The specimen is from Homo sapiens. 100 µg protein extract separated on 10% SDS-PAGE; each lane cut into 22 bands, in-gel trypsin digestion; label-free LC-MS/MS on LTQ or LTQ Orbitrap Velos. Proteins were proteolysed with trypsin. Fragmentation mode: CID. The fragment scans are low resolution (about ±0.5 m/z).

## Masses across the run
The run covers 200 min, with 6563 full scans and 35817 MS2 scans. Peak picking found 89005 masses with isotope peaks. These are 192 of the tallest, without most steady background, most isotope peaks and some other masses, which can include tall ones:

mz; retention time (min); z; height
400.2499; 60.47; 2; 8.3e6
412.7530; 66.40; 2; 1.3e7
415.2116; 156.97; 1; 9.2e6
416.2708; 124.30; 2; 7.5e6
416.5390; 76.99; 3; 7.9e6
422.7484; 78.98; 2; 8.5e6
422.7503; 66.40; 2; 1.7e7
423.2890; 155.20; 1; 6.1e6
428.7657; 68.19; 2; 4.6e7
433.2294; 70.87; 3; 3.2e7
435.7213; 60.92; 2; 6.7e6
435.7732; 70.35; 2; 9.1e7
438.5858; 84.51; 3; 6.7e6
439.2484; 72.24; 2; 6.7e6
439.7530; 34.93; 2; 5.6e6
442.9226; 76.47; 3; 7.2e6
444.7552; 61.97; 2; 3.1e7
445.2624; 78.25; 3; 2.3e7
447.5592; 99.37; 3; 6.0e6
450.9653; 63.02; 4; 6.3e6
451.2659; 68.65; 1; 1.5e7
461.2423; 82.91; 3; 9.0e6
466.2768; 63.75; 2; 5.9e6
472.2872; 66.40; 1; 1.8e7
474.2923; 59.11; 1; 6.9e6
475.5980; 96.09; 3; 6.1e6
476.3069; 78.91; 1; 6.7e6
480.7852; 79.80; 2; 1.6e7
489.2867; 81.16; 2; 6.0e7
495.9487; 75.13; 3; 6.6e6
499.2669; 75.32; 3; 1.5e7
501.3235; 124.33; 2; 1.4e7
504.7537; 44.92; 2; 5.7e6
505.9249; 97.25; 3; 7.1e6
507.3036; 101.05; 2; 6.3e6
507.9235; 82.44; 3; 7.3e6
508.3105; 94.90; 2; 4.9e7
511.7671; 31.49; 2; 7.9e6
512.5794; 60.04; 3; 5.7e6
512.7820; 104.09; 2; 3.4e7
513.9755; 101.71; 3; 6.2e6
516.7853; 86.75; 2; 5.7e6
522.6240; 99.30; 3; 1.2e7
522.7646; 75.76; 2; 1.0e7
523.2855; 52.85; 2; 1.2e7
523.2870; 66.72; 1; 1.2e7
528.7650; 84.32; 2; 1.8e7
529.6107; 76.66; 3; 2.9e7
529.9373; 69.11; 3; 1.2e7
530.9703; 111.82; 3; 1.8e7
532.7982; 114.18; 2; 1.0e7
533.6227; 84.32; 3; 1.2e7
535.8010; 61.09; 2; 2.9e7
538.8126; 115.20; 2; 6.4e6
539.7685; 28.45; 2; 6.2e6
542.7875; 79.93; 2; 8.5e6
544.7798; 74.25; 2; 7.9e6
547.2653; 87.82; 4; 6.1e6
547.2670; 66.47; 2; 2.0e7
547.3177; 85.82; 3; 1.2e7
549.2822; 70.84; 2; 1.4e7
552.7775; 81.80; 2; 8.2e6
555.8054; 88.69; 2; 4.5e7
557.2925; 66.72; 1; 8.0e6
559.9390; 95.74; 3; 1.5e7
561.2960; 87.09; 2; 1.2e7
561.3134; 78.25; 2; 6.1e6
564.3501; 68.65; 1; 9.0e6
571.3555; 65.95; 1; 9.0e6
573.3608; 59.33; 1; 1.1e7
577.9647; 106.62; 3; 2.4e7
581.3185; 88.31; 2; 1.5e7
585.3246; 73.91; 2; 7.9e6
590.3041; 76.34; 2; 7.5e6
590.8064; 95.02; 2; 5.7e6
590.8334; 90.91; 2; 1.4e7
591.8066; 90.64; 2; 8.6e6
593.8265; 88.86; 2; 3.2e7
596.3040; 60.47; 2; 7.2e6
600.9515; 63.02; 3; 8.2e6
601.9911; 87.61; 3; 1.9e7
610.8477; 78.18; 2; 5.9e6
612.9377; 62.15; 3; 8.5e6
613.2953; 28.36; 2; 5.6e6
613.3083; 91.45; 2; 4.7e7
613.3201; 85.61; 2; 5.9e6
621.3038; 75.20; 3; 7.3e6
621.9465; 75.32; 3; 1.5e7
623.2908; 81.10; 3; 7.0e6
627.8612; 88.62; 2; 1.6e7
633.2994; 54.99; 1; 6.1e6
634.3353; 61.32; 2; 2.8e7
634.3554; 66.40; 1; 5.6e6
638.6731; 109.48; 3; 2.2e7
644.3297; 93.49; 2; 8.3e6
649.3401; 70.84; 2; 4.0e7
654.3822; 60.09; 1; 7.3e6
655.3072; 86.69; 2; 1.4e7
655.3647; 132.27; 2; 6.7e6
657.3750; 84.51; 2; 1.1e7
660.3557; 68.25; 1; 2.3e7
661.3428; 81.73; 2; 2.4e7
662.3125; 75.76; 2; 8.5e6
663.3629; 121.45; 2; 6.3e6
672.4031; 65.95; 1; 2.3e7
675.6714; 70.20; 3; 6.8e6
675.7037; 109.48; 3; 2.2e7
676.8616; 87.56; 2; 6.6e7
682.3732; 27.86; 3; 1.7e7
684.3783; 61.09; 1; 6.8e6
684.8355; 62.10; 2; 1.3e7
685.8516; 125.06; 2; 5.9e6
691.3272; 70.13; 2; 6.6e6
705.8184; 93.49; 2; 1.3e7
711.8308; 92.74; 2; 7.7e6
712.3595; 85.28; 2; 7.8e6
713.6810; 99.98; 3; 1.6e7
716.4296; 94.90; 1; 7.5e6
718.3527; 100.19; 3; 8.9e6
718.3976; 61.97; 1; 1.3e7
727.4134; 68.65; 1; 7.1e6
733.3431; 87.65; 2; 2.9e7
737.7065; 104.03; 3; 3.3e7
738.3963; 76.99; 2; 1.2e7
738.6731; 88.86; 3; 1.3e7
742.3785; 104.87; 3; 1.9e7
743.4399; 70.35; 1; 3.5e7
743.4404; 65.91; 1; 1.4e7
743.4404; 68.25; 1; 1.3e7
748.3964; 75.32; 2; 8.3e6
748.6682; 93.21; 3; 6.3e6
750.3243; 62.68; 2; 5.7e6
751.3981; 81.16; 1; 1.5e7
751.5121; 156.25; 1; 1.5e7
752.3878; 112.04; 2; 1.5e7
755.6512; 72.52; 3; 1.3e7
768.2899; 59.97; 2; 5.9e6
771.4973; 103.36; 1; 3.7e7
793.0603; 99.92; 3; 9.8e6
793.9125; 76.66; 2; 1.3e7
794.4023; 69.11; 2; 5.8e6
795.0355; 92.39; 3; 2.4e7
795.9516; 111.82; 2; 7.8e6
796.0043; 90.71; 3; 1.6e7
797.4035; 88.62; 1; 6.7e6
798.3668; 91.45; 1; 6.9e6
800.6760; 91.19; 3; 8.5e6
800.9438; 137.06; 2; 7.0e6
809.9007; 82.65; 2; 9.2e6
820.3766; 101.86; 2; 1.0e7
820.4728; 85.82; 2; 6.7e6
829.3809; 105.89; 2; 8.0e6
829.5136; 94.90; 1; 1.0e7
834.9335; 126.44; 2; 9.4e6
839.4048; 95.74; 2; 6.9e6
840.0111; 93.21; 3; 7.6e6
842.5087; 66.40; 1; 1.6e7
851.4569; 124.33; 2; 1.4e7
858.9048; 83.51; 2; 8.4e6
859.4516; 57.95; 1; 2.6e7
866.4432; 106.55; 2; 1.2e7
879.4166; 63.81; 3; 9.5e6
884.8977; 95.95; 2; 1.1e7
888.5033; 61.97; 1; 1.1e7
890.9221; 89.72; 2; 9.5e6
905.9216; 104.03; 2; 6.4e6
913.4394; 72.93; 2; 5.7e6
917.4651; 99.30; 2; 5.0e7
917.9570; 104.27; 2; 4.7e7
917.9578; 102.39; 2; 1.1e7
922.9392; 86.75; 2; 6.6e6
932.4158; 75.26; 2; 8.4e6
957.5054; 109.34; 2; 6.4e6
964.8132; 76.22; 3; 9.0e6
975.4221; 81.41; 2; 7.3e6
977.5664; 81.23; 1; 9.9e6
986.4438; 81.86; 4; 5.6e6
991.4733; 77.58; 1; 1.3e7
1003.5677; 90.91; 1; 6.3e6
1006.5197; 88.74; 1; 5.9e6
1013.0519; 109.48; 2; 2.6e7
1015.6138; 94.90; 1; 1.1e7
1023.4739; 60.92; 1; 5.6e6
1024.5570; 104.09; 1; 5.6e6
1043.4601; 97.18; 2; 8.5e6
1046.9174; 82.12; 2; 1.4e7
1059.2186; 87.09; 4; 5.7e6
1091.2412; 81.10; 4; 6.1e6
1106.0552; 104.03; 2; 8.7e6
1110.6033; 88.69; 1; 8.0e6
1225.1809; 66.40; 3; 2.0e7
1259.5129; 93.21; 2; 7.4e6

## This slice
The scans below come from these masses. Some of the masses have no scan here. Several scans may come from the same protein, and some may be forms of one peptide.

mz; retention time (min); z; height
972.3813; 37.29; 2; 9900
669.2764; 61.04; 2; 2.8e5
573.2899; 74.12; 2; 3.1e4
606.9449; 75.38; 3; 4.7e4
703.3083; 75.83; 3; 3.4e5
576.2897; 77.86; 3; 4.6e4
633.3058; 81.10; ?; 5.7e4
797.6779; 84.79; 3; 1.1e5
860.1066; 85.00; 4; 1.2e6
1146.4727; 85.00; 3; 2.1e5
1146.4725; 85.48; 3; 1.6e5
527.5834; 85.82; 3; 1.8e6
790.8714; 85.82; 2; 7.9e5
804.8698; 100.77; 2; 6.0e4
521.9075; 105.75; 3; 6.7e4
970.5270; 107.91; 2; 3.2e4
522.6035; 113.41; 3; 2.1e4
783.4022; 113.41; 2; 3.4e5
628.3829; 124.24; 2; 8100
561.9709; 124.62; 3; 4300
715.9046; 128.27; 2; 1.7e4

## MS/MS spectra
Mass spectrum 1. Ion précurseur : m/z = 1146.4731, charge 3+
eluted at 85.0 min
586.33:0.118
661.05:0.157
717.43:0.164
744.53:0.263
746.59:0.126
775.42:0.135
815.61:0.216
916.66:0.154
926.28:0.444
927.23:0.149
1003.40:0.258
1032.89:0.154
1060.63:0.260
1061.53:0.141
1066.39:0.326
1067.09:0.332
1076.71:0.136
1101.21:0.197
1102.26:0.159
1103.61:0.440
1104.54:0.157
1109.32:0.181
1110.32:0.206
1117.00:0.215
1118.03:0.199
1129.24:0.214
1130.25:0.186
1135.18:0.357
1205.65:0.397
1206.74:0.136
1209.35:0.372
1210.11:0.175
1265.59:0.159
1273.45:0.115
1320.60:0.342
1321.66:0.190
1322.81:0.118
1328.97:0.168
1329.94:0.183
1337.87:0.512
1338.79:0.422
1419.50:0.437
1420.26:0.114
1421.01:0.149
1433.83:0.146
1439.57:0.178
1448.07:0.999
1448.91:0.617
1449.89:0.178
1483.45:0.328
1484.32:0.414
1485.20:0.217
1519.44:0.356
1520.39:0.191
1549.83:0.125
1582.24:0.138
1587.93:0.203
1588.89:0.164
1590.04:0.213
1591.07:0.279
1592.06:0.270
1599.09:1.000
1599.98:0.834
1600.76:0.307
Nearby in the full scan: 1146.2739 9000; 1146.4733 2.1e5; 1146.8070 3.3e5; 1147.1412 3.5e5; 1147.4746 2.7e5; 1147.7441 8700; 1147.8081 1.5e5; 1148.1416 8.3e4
Peak annotations: 586.33 (y4), 661.05 (y11²⁺), 717.43 (y12²⁺), 744.53 (y6), 815.61 (y7), 916.66 (y8), 926.28 (y15²⁺), 1003.40 (b17²⁺ or b9-H2O), 1032.89 (y17²⁺), 1066.39 (y27³⁺), 1076.71 (y9), 1101.21 (y18²⁺), 1117.00 (b19²⁺), 1205.65 (y10), 1206.74 (y10 isotope), 1209.35 (y20²⁺), 1273.45 (y21²⁺), 1320.60 (y11), 1321.66 (y11 isotope), 1337.87 (y22²⁺), 1419.50 (y23²⁺), 1433.83 (y12), 1448.07 (y24²⁺), 1483.45 (y25²⁺), 1587.93 (b14), 1588.89 (b14 isotope), 1599.09 (y27²⁺)
Best hit: IQC[+57.0215]AAGYEQSEHNVC[+71.0371]QDIDEC[+57.0215]TAGTHNC[+57.0215]R
Estimated confidence: 0.70
Alternative assignments: anything else - 0.30
From: EGF-containing fibulin-like extracellular matrix protein 1 (EFEMP1, Q12805), if the peptide is right

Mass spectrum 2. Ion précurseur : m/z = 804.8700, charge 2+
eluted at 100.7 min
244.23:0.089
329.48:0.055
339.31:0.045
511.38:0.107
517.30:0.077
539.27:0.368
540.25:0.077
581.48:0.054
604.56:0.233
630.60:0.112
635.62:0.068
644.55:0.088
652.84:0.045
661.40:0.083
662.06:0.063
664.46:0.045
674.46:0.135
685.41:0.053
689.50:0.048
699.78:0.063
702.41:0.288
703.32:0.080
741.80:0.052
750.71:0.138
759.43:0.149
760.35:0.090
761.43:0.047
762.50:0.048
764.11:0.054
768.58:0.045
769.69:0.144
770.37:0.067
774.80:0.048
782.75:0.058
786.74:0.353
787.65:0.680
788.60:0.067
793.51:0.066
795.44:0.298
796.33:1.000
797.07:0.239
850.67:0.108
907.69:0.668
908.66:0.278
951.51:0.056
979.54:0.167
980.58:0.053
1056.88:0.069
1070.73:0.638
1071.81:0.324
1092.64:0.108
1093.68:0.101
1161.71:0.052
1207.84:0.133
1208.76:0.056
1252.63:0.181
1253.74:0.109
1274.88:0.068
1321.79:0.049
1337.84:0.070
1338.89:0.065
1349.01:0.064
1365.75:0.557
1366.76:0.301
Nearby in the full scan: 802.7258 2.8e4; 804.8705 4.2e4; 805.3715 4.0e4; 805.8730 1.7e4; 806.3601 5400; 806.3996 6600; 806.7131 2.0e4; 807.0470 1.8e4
Peak annotations: 244.23 (y2), 339.31 (y3-H2O), 511.38 (a4), 517.30 (y4), 539.27 (b4), 540.25 (b4 isotope), 604.56 (y10²⁺), 630.60 (y5), 661.40 (y11²⁺), 674.46 (a5), 685.41 (b5-NH3), 702.41 (b5), 703.32 (b5 isotope), 759.43 (b6), 760.35 (b6 isotope), 793.51 (y6), 796.33 (p-H2O²⁺), 850.67 (y7), 907.69 (y8), 908.66 (y8 isotope), 951.51 (a8), 979.54 (b8), 980.58 (b8 isotope), 1070.73 (y9), 1071.81 (y9 isotope), 1092.64 (b9), 1207.84 (y10), 1208.76 (y10 isotope), 1252.63 (b10), 1253.74 (b10 isotope), 1321.79 (y11), 1337.84 (a11), 1365.75 (b11), 1366.76 (b11 isotope)
Best hit: [+27.9949]-C[+57.0215]VNHYGGYLC[+57.0215]LPK
Estimated confidence: 0.85
Alternative assignments: anything else - 0.15
From: EGF-containing fibulin-like extracellular matrix protein 1 (EFEMP1, Q12805)

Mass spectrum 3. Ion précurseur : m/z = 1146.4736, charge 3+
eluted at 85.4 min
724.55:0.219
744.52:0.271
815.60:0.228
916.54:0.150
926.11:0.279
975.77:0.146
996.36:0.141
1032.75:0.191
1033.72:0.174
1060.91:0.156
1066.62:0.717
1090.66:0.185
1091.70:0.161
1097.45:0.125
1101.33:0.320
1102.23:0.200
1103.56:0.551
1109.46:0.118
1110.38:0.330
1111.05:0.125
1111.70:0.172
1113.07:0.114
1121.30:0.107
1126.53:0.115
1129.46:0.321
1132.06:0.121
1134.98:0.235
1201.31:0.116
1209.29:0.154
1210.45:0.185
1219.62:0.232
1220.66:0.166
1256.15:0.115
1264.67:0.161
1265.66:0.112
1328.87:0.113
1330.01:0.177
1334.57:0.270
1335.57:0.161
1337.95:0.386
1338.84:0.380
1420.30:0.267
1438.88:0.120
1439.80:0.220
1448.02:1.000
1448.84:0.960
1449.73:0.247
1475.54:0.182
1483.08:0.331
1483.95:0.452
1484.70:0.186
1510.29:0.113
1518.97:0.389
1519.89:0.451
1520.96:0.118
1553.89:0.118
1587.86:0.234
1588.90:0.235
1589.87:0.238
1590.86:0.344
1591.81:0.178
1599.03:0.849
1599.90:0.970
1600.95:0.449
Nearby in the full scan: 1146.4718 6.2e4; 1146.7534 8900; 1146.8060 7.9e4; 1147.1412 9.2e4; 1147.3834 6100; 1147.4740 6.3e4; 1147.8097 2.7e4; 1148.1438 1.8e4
Peak annotations: 724.55 (y12²⁺), 744.52 (y6), 815.60 (y7), 916.54 (y8), 926.11 (y15²⁺), 975.77 (y16²⁺), 996.36 (b17²⁺), 1032.75 (y17²⁺), 1090.66 (y9), 1091.70 (y9 isotope), 1101.33 (y18²⁺), 1110.38 (b19²⁺), 1209.29 (y20²⁺), 1219.62 (y10), 1334.57 (y11), 1335.57 (y11 isotope), 1337.95 (y22²⁺), 1448.02 (y24²⁺), 1483.08 (y25²⁺), 1518.97 (y26²⁺), 1587.86 (b14), 1588.90 (b14 isotope), 1599.03 (y27²⁺)
Best hit: IQC[+57.0215]AAGYEQSEHNVC[+57.0215]QDIDEC[+71.0371]TAGTHNC[+57.0215]R
Estimated confidence: 0.70
Alternative assignments: anything else - 0.30
From: EGF-containing fibulin-like extracellular matrix protein 1 (EFEMP1, Q12805), if the peptide is right

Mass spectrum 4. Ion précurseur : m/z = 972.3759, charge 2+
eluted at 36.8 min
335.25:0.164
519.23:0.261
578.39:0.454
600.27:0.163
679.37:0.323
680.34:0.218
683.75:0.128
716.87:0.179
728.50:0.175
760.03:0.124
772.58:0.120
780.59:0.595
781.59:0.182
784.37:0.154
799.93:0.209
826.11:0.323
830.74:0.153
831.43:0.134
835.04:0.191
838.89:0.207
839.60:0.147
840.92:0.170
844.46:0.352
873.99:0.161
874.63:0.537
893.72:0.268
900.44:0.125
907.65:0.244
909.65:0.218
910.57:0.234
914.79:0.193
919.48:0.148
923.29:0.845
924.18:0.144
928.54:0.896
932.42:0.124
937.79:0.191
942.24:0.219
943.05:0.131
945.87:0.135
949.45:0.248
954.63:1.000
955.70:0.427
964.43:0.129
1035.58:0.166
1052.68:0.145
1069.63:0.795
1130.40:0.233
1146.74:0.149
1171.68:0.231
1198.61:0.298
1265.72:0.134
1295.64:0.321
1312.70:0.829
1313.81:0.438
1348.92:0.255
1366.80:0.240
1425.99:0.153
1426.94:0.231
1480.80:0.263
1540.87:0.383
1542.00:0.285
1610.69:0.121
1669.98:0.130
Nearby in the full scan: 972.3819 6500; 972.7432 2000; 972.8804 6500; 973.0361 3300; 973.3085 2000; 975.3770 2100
Peak annotations: 335.25 (y2), 519.23 (b4), 578.39 (y4), 679.37 (y5), 728.50 (b6-H2O), 780.59 (y6), 781.59 (y6 isotope), 835.04 (y13²⁺), 909.65 (y7), 1035.58 (b8), 1069.63 (y8), 1198.61 (y9), 1265.72 (b10), 1295.64 (y10-NH3), 1312.70 (y10), 1313.81 (y10 isotope), 1366.80 (b11), 1480.80 (b12), 1540.87 (y12), 1542.00 (y12 isotope)
Best hit: TC[+71.0371]QDINEC[+57.0215]ETTNEC[+57.0215]R
Estimated confidence: 0.40
Alternative assignments: anything else - 0.60
From: EGF-containing fibulin-like extracellular matrix protein 1 (EFEMP1, Q12805), if the peptide is right

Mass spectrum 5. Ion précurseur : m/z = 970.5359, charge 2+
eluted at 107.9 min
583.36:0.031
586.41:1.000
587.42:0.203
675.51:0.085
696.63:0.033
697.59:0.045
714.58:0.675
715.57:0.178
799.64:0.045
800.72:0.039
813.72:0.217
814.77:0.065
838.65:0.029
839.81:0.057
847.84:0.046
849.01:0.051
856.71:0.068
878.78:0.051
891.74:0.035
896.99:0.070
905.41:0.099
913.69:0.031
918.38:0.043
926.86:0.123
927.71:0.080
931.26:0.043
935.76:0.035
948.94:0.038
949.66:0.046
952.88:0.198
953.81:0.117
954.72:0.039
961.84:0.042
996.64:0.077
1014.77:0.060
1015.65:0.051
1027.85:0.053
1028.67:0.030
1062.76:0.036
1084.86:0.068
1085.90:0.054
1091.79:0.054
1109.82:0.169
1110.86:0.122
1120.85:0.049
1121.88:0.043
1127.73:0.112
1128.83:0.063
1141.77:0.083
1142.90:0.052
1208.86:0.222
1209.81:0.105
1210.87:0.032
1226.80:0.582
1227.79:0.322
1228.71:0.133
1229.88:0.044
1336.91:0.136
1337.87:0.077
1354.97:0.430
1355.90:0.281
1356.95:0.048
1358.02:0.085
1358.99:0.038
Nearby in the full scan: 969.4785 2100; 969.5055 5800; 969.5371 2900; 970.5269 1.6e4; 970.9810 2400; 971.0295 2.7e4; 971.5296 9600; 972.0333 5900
Peak annotations: no assignments
Best hit: unassigned

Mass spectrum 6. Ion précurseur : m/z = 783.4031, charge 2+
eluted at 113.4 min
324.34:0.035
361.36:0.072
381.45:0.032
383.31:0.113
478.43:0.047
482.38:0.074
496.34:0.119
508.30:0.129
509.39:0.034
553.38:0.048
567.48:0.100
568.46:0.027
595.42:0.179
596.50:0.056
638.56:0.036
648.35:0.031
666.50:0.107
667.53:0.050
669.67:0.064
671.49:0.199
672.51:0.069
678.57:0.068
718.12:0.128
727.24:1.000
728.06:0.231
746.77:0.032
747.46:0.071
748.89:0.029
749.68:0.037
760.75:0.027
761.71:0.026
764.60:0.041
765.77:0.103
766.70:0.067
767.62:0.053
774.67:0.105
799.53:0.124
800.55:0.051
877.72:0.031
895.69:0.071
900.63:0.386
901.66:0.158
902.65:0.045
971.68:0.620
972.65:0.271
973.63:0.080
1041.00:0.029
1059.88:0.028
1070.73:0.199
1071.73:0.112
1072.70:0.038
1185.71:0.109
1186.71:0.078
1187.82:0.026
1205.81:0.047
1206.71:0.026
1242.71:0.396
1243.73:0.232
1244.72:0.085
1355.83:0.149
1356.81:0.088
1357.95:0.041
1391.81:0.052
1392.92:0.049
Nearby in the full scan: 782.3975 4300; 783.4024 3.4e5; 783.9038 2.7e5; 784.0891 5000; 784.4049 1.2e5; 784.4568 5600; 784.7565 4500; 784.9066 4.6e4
Peak annotations: 324.34 (b3), 361.36 (y3), 381.45 (b4), 478.43 (b5-H2O), 496.34 (b5), 508.30 (y4), 509.39 (y4 isotope), 567.48 (a6), 595.42 (b6), 596.50 (b6 isotope), 638.56 (a7), 666.50 (b7), 667.53 (b7 isotope), 671.49 (y5), 672.51 (y5 isotope), 678.57 (y12²⁺), 718.12 (y13-H2O²⁺), 727.24 (y13²⁺), 749.68 (b8-H2O), 767.62 (b8), 774.67 (p-H2O²⁺), 799.53 (y6), 800.55 (y6 isotope), 877.72 (b9-H2O), 895.69 (b9), 900.63 (y7), 901.66 (y7 isotope), 971.68 (y8), 972.65 (y8 isotope), 1070.73 (y9), 1071.73 (y9 isotope), 1185.71 (y10), 1186.71 (y10 isotope), 1205.81 (b11), 1206.71 (b11 isotope), 1242.71 (y11), 1243.73 (y11 isotope), 1355.83 (y12), 1356.81 (y12 isotope), 1391.81 (b13), 1392.92 (b13 isotope)
Best hit: LPIGDVATQYFADR
Estimated confidence: 0.99
From: T-complex protein 1 subunit eta (CCT7, Q99832)

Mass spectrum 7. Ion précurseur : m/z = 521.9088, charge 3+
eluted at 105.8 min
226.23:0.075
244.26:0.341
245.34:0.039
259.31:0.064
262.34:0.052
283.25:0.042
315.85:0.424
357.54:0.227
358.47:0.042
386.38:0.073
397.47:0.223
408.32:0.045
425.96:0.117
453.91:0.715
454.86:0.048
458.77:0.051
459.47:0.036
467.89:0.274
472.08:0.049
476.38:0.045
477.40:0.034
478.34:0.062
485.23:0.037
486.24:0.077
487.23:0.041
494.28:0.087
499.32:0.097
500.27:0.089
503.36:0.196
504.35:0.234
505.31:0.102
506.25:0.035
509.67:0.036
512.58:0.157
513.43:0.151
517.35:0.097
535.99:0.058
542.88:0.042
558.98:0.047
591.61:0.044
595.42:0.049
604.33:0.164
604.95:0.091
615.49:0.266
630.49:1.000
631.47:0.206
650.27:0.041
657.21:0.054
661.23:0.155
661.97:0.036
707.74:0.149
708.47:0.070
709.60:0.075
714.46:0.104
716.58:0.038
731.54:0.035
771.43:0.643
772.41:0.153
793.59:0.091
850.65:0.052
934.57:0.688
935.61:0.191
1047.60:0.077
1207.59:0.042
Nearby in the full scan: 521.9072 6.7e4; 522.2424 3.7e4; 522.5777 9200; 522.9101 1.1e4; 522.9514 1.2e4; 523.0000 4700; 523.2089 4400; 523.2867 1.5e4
Relative to scan 2, the neutral mass is about 45.02 Da lighter. Recurring here: that scan's y2, y4, y5, y6 and y7. Shifted by that mass: scan 2's b4 to 494.28, b5 to 657.21, b6 to 714.46, b8 to 934.57, b9 to 1047.60.
Peak annotations: 244.26 (y2), 259.31 (y4²⁺), 315.85 (y5²⁺), 357.54 (y3), 358.47 (y3 isotope), 386.38 (b7²⁺), 397.47 (y6²⁺), 425.96 (y7²⁺), 453.91 (y8²⁺), 467.89 (b8²⁺), 476.38 (b4-H2O), 494.28 (b4), 499.32 (y4-H2O), 517.35 (y4), 535.99 (y9²⁺), 604.33 (b10²⁺ or y10²⁺), 630.49 (y5), 631.47 (y5 isotope), 657.21 (b5), 661.23 (b11²⁺ or y11²⁺), 709.60 (b12²⁺), 714.46 (b6), 771.43 (b7), 772.41 (b7 isotope), 793.59 (y6), 850.65 (y7), 934.57 (b8), 935.61 (b8 isotope), 1047.60 (b9), 1207.59 (b10)
Best hit: C[+39.9949]VNHYGGYLC[+57.0215]LPK
Estimated confidence: 0.75
Alternative assignments: anything else - 0.25
From: EGF-containing fibulin-like extracellular matrix protein 1 (EFEMP1, Q12805), if the peptide is right

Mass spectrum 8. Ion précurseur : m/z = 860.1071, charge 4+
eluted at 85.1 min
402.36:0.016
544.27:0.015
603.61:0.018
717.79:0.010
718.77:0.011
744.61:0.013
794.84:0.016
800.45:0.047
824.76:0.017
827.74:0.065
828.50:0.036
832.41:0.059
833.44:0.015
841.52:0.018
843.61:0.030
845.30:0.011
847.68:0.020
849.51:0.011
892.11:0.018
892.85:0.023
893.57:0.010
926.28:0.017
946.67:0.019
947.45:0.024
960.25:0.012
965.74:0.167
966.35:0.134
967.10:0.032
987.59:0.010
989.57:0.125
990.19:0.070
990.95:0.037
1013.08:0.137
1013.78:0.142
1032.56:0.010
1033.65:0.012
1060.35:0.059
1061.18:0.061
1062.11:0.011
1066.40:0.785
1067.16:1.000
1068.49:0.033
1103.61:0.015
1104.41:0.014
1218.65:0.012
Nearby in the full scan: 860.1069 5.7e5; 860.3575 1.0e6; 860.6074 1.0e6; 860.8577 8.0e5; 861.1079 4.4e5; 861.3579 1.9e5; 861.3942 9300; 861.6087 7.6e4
Peak annotations: no assignments
Best hit: unidentified

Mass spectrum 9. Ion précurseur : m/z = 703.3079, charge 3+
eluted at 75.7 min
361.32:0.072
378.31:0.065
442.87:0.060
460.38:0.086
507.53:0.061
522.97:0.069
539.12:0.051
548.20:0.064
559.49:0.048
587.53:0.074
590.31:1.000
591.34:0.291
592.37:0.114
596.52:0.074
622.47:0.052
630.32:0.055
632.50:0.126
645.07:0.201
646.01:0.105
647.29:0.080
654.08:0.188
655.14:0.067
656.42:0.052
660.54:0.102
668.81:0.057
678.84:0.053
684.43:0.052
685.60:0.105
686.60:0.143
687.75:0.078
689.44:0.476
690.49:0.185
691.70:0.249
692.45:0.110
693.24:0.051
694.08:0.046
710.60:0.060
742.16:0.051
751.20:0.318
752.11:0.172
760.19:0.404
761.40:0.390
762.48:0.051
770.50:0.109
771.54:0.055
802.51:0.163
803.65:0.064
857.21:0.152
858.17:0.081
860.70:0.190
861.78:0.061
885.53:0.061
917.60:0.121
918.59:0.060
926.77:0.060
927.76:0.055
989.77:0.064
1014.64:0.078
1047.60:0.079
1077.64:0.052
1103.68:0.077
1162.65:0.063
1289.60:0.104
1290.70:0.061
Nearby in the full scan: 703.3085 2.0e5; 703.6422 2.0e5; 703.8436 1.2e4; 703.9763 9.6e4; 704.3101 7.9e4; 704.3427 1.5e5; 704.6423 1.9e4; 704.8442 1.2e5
Peak annotations: 361.32 (y3-NH3), 378.31 (y3), 590.31 (y5), 591.34 (y5 isotope), 596.52 (b9²⁺), 645.07 (b10-H2O²⁺), 654.08 (b10²⁺), 656.42 (b5-H2O), 689.44 (y6), 690.49 (y6 isotope), 710.60 (b11²⁺), 751.20 (b12-H2O²⁺), 760.19 (b12²⁺), 770.50 (b6-NH3), 771.54 (b6-NH3 isotope), 802.51 (y7), 803.65 (y7 isotope), 857.21 (b14-H2O²⁺), 885.53 (b7-NH3), 917.60 (y8), 918.59 (y8 isotope), 926.77 (y15²⁺), 1077.64 (y9), 1289.60 (b10-NH3), 1290.70 (b10-NH3 isotope)
Best hit: QQC[+57.0215]KD[+14.0157]IDEC[+57.0215]DIVPDAC[+57.0215]K
Estimated confidence: 0.45
Alternative assignments: QQC[+57.0215]KDID[+14.0157]EC[+57.0215]DIVPDAC[+57.0215]K - 0.20; QQC[+57.0215]K[+14.0157]DIDEC[+57.0215]DIVPDAC[+57.0215]K - 0.20; QQC[+57.0215]KDIDE[+14.0157]C[+57.0215]DIVPDAC[+57.0215]K - 0.10
Positional isomers that this scan does not fully resolve.
From: EGF-containing fibulin-like extracellular matrix protein 1 (EFEMP1, Q12805)

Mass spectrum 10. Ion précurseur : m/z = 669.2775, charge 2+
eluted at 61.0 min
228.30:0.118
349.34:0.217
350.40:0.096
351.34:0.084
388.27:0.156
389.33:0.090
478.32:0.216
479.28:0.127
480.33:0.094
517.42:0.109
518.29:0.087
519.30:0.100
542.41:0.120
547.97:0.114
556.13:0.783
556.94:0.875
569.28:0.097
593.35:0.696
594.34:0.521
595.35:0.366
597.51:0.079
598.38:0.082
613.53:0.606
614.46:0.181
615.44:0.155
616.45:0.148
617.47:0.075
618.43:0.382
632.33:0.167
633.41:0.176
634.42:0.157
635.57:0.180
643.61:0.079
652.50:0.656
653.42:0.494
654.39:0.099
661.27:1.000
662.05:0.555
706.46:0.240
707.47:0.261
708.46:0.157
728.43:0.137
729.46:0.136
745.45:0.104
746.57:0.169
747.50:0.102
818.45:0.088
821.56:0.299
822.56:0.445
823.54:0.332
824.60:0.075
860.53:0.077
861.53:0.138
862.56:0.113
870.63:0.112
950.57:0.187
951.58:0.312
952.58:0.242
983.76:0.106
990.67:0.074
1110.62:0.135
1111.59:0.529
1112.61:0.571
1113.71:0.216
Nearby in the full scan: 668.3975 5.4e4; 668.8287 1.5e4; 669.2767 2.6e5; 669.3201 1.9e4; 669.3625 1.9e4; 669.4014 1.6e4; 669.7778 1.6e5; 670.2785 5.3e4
Peak annotations: 228.30 (b2), 388.27 (b3), 478.32 (y3), 517.42 (b4), 556.13 (y8²⁺), 593.35 (y4), 632.33 (b5), 706.46 (y5), 728.43 (b6-NH3), 745.45 (b6), 821.56 (y6), 860.53 (b7), 950.57 (y7), 1110.62 (y8)
Best hit: LNC[+57.0215]EDIDE[+14.0157]C[+57.0215]R
Estimated confidence: 0.60
Alternative assignments: LNC[+57.0215]EDIDEC[+57.0215]R[+14.0157] - 0.25; anything else - 0.15
Positional isomers that this scan does not fully resolve.
From: EGF-containing fibulin-like extracellular matrix protein 1 (EFEMP1, Q12805)

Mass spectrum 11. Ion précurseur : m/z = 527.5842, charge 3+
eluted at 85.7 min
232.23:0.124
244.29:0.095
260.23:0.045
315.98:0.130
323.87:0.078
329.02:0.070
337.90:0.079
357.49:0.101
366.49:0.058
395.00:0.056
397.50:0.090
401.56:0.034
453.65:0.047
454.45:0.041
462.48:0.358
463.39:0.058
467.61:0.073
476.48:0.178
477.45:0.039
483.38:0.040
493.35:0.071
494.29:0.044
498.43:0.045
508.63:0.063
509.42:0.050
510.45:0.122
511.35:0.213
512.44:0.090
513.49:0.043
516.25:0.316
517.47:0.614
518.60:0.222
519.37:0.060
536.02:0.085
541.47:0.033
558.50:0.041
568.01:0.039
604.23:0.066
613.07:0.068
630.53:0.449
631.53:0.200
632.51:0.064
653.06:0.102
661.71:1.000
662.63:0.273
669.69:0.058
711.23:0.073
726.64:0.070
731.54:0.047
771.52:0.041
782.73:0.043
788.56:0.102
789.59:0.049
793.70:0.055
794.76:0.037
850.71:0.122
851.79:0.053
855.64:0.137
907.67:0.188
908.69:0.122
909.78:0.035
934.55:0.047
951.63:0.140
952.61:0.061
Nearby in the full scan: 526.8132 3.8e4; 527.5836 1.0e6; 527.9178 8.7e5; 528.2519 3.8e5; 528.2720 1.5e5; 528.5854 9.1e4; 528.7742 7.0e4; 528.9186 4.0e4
Compared with scan 2, this peptide measures about 27.99 Da lighter. Recurring here: that scan's y2, y4, y5, y6, y7, y8 and y11²⁺. Moved by the same mass: scan 2's b4 to 511.35, b6 to 731.54, b8 to 951.63.
Peak annotations: 232.23 (a2), 244.29 (y2), 260.23 (b2), 315.98 (y5²⁺), 357.49 (y3), 366.49 (b6²⁺), 395.00 (b7²⁺), 397.50 (y6²⁺), 476.48 (b8²⁺), 493.35 (b4-H2O), 511.35 (b4), 512.44 (b4 isotope), 517.47 (y4), 518.60 (y4 isotope), 536.02 (y9²⁺), 613.07 (b10²⁺), 630.53 (y5), 631.53 (y5 isotope), 661.71 (y11²⁺), 669.69 (b11²⁺), 711.23 (y12²⁺), 731.54 (b6), 788.56 (b7), 789.59 (b7 isotope), 793.70 (y6), 794.76 (y6 isotope), 850.71 (y7), 851.79 (y7 isotope), 907.67 (y8), 908.69 (y8 isotope), 951.63 (b8), 952.61 (b8 isotope)
Best hit: C[+57.0215]VNHYGGYLC[+57.0215]LPK
Estimated confidence: 0.99
From: EGF-containing fibulin-like extracellular matrix protein 1 (EFEMP1, Q12805)

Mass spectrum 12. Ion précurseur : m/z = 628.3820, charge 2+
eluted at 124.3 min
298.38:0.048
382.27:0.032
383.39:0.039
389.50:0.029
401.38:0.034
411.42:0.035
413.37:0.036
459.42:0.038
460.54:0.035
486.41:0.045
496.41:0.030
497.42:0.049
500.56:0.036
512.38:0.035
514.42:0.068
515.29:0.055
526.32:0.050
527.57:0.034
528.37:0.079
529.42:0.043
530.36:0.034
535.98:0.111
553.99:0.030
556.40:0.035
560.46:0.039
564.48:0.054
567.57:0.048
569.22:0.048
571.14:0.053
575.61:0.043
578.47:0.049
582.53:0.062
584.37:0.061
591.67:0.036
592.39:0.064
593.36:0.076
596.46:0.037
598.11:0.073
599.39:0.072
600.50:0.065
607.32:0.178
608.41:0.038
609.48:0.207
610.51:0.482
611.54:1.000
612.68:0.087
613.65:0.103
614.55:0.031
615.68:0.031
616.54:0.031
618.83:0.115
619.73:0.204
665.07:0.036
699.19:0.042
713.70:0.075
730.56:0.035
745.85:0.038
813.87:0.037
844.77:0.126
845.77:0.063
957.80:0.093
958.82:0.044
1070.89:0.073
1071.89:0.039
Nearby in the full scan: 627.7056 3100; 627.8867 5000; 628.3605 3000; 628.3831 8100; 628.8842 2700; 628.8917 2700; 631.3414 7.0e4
Peak annotations: 383.39 (a4), 411.42 (b4), 526.32 (b5), 607.32 (b6-H2O), 730.56 (y6)
Best hit: IALLN[+0.9840]VELELK
Estimated confidence: 0.85
Alternative assignments: IALLNVELELK at M+1 - 0.05
The 1 Da shift has two readings: isotope or deamidation.
From: T-complex protein 1 subunit eta (CCT7, Q99832)

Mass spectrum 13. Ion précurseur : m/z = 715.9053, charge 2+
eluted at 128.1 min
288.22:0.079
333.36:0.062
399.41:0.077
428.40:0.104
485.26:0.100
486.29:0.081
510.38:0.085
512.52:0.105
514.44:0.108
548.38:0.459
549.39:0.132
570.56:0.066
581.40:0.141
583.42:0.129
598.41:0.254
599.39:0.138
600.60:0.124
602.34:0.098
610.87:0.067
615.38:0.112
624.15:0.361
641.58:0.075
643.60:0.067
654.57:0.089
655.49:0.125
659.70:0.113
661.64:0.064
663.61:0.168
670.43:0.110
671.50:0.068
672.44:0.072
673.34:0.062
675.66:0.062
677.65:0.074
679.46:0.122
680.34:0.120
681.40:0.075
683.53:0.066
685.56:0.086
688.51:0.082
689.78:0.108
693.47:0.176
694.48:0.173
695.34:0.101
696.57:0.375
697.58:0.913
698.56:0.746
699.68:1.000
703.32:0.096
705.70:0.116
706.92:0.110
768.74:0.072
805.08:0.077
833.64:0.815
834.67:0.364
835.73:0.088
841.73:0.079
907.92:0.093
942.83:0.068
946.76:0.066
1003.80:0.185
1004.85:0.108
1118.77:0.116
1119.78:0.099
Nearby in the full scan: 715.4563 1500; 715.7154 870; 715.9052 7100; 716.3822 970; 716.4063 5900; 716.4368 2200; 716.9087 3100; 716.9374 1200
Peak annotations: 288.22 (y2), 428.40 (b4), 485.26 (b5), 548.38 (y4), 549.39 (y4 isotope), 570.56 (a6), 581.40 (b6-NH3), 598.41 (b6), 624.15 (y11²⁺), 659.70 (y12²⁺), 663.61 (y5), 683.53 (a7), 693.47 (b7-H2O), 768.74 (b8), 833.64 (y7), 834.67 (y7 isotope), 946.76 (y8), 1003.80 (y9), 1004.85 (y9 isotope), 1118.77 (y10), 1119.78 (y10 isotope)
Best hit: IAQN[+0.9840]GILGDFIIR
Estimated confidence: 0.95
From: Inter-alpha-trypsin inhibitor heavy chain H5 (ITIH5, Q86UX2)

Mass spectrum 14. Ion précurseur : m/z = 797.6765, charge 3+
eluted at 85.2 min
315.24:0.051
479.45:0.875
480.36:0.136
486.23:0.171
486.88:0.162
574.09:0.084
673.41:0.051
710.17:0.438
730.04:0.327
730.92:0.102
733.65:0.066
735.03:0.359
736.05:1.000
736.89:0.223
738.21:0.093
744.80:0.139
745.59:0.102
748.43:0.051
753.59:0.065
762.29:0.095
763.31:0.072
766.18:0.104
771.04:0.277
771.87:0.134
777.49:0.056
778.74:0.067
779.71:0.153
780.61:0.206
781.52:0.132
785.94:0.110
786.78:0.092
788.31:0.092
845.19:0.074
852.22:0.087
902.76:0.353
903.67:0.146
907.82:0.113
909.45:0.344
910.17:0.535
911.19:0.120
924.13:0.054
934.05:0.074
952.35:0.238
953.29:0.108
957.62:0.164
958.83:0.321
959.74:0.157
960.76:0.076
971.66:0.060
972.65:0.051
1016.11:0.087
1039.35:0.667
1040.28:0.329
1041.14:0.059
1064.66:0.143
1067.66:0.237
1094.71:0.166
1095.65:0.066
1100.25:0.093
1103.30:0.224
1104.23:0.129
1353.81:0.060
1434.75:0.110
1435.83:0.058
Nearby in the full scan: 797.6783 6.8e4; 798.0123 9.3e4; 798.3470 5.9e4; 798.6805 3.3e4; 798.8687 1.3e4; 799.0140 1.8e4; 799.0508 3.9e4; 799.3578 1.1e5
Peak annotations: 315.24 (b3), 479.45 (y7²⁺), 574.09 (b5), 673.41 (y10²⁺), 736.05 (y17³⁺), 738.21 (y11²⁺), 766.18 (b13²⁺), 778.74 (y18³⁺), 852.22 (y13²⁺), 909.45 (y14²⁺), 957.62 (y7), 958.83 (y15²⁺), 1039.35 (y16²⁺), 1103.30 (y17²⁺), 1434.75 (b12), 1435.83 (b12 isotope)
Best hit: GEQC[+57.0215]VDIDEC[+71.0371]TIPPYC[+57.0215]HQR
Estimated confidence: 0.70
Alternative assignments: anything else - 0.30
From: EGF-containing fibulin-like extracellular matrix protein 1 (EFEMP1, Q12805), if the peptide is right

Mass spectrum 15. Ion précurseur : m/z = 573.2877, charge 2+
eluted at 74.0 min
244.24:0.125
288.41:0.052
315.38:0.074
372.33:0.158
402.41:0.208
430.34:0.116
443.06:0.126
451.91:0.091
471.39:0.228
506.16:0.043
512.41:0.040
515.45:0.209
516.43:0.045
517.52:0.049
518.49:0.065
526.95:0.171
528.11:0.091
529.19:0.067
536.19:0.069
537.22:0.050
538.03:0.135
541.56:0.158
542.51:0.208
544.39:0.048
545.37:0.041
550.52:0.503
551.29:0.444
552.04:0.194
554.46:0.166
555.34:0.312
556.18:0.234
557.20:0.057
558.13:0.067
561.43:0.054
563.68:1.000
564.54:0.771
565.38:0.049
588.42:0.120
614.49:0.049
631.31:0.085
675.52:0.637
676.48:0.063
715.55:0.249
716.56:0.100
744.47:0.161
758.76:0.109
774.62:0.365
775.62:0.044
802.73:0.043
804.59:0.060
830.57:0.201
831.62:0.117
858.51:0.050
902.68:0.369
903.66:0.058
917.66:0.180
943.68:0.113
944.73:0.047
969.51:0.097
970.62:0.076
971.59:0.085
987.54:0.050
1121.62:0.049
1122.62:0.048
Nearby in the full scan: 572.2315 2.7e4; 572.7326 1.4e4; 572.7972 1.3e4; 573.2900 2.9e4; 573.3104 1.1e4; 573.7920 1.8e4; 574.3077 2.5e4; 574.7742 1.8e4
Peak annotations: 244.24 (b2), 288.41 (y2), 372.33 (b3), 402.41 (y3), 451.91 (y7²⁺), 471.39 (b4), 515.45 (y4), 516.43 (y4 isotope), 538.03 (y8²⁺), 614.49 (b5-NH3), 631.31 (b5), 675.52 (y5), 676.48 (y5 isotope), 744.47 (b6), 774.62 (y6), 775.62 (y6 isotope), 830.57 (a7), 858.51 (b7), 902.68 (y7), 903.66 (y7 isotope), 971.59 (b8)
Best hit: AD[+57.0215]QVC[+57.0215]INLR
Estimated confidence: 0.25
Alternative assignments: [+57.0215]-ADQVC[+57.0215]INLR - 0.15; anything else - 0.60
Positional isomers that this scan does not fully resolve.
From: EGF-containing fibulin-like extracellular matrix protein 1 (EFEMP1, Q12805), if the peptide is right

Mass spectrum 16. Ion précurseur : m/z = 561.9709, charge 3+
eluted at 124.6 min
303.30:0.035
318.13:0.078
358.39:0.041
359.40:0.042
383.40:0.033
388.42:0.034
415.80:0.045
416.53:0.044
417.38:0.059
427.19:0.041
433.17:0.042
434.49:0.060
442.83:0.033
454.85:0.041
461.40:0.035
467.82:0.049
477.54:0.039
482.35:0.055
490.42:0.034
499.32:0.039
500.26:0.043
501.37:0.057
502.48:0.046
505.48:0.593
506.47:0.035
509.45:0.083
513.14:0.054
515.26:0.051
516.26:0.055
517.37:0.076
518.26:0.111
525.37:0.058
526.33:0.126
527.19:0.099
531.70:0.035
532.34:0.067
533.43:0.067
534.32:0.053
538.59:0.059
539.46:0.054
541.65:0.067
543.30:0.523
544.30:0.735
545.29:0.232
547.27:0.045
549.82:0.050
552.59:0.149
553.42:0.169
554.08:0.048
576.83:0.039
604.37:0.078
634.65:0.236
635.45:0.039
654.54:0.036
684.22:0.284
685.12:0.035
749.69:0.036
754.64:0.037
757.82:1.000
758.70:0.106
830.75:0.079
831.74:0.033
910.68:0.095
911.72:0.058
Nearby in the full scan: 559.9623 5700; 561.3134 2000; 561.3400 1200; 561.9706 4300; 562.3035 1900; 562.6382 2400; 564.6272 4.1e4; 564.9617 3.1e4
Peak annotations: no assignments
Best hit: unassigned

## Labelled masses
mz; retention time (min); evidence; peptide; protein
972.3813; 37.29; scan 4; TC[+71.0371]QDINEC[+57.0215]ETTNEC[+57.0215]R (only a guess); EFEMP1, if the peptide is right
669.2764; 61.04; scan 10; LNC[+57.0215]EDIDE[+14.0157]C[+57.0215]R (site uncertain); EFEMP1
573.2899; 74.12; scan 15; AD[+57.0215]QVC[+57.0215]INLR (only a guess); EFEMP1, if the peptide is right
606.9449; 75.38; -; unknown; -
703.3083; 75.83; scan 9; QQC[+57.0215]KD[+14.0157]IDEC[+57.0215]DIVPDAC[+57.0215]K (site uncertain); EFEMP1
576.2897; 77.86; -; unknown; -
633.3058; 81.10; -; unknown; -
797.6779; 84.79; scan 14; GEQC[+57.0215]VDIDEC[+71.0371]TIPPYC[+57.0215]HQR (uncertain); EFEMP1, if the peptide is right
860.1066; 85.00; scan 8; unknown; -
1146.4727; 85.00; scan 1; IQC[+57.0215]AAGYEQSEHNVC[+71.0371]QDIDEC[+57.0215]TAGTHNC[+57.0215]R (uncertain); EFEMP1, if the peptide is right
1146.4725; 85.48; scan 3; IQC[+57.0215]AAGYEQSEHNVC[+57.0215]QDIDEC[+71.0371]TAGTHNC[+57.0215]R (uncertain); EFEMP1, if the peptide is right
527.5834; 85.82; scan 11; C[+57.0215]VNHYGGYLC[+57.0215]LPK; EFEMP1
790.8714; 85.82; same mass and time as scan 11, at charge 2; C[+57.0215]VNHYGGYLC[+57.0215]LPK; EFEMP1
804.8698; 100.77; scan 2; [+27.9949]-C[+57.0215]VNHYGGYLC[+57.0215]LPK; EFEMP1
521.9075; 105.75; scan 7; C[+39.9949]VNHYGGYLC[+57.0215]LPK (uncertain); EFEMP1, if the peptide is right
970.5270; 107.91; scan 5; unknown; -
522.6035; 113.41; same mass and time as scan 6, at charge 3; LPIGDVATQYFADR; CCT7
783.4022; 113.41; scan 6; LPIGDVATQYFADR; CCT7
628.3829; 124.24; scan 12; IALLN[+0.9840]VELELK; CCT7
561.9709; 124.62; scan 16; unknown; -
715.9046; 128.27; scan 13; IAQN[+0.9840]GILGDFIIR; ITIH5

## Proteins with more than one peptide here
- Scans 2, 9, 10 and 11: 3 peptides of EGF-containing fibulin-like extracellular matrix protein 1 (EFEMP1, Q12805). These scans cover residues 40-56, 61-73 and 290-299 of its 493 residues. Scans 1, 3, 4, 7, 14 and 15 may belong here too.
- Scans 6 and 12: 2 peptides of T-complex protein 1 subunit eta (CCT7, Q99832). These scans cover residues 237-247 and 293-306 of its 543 residues.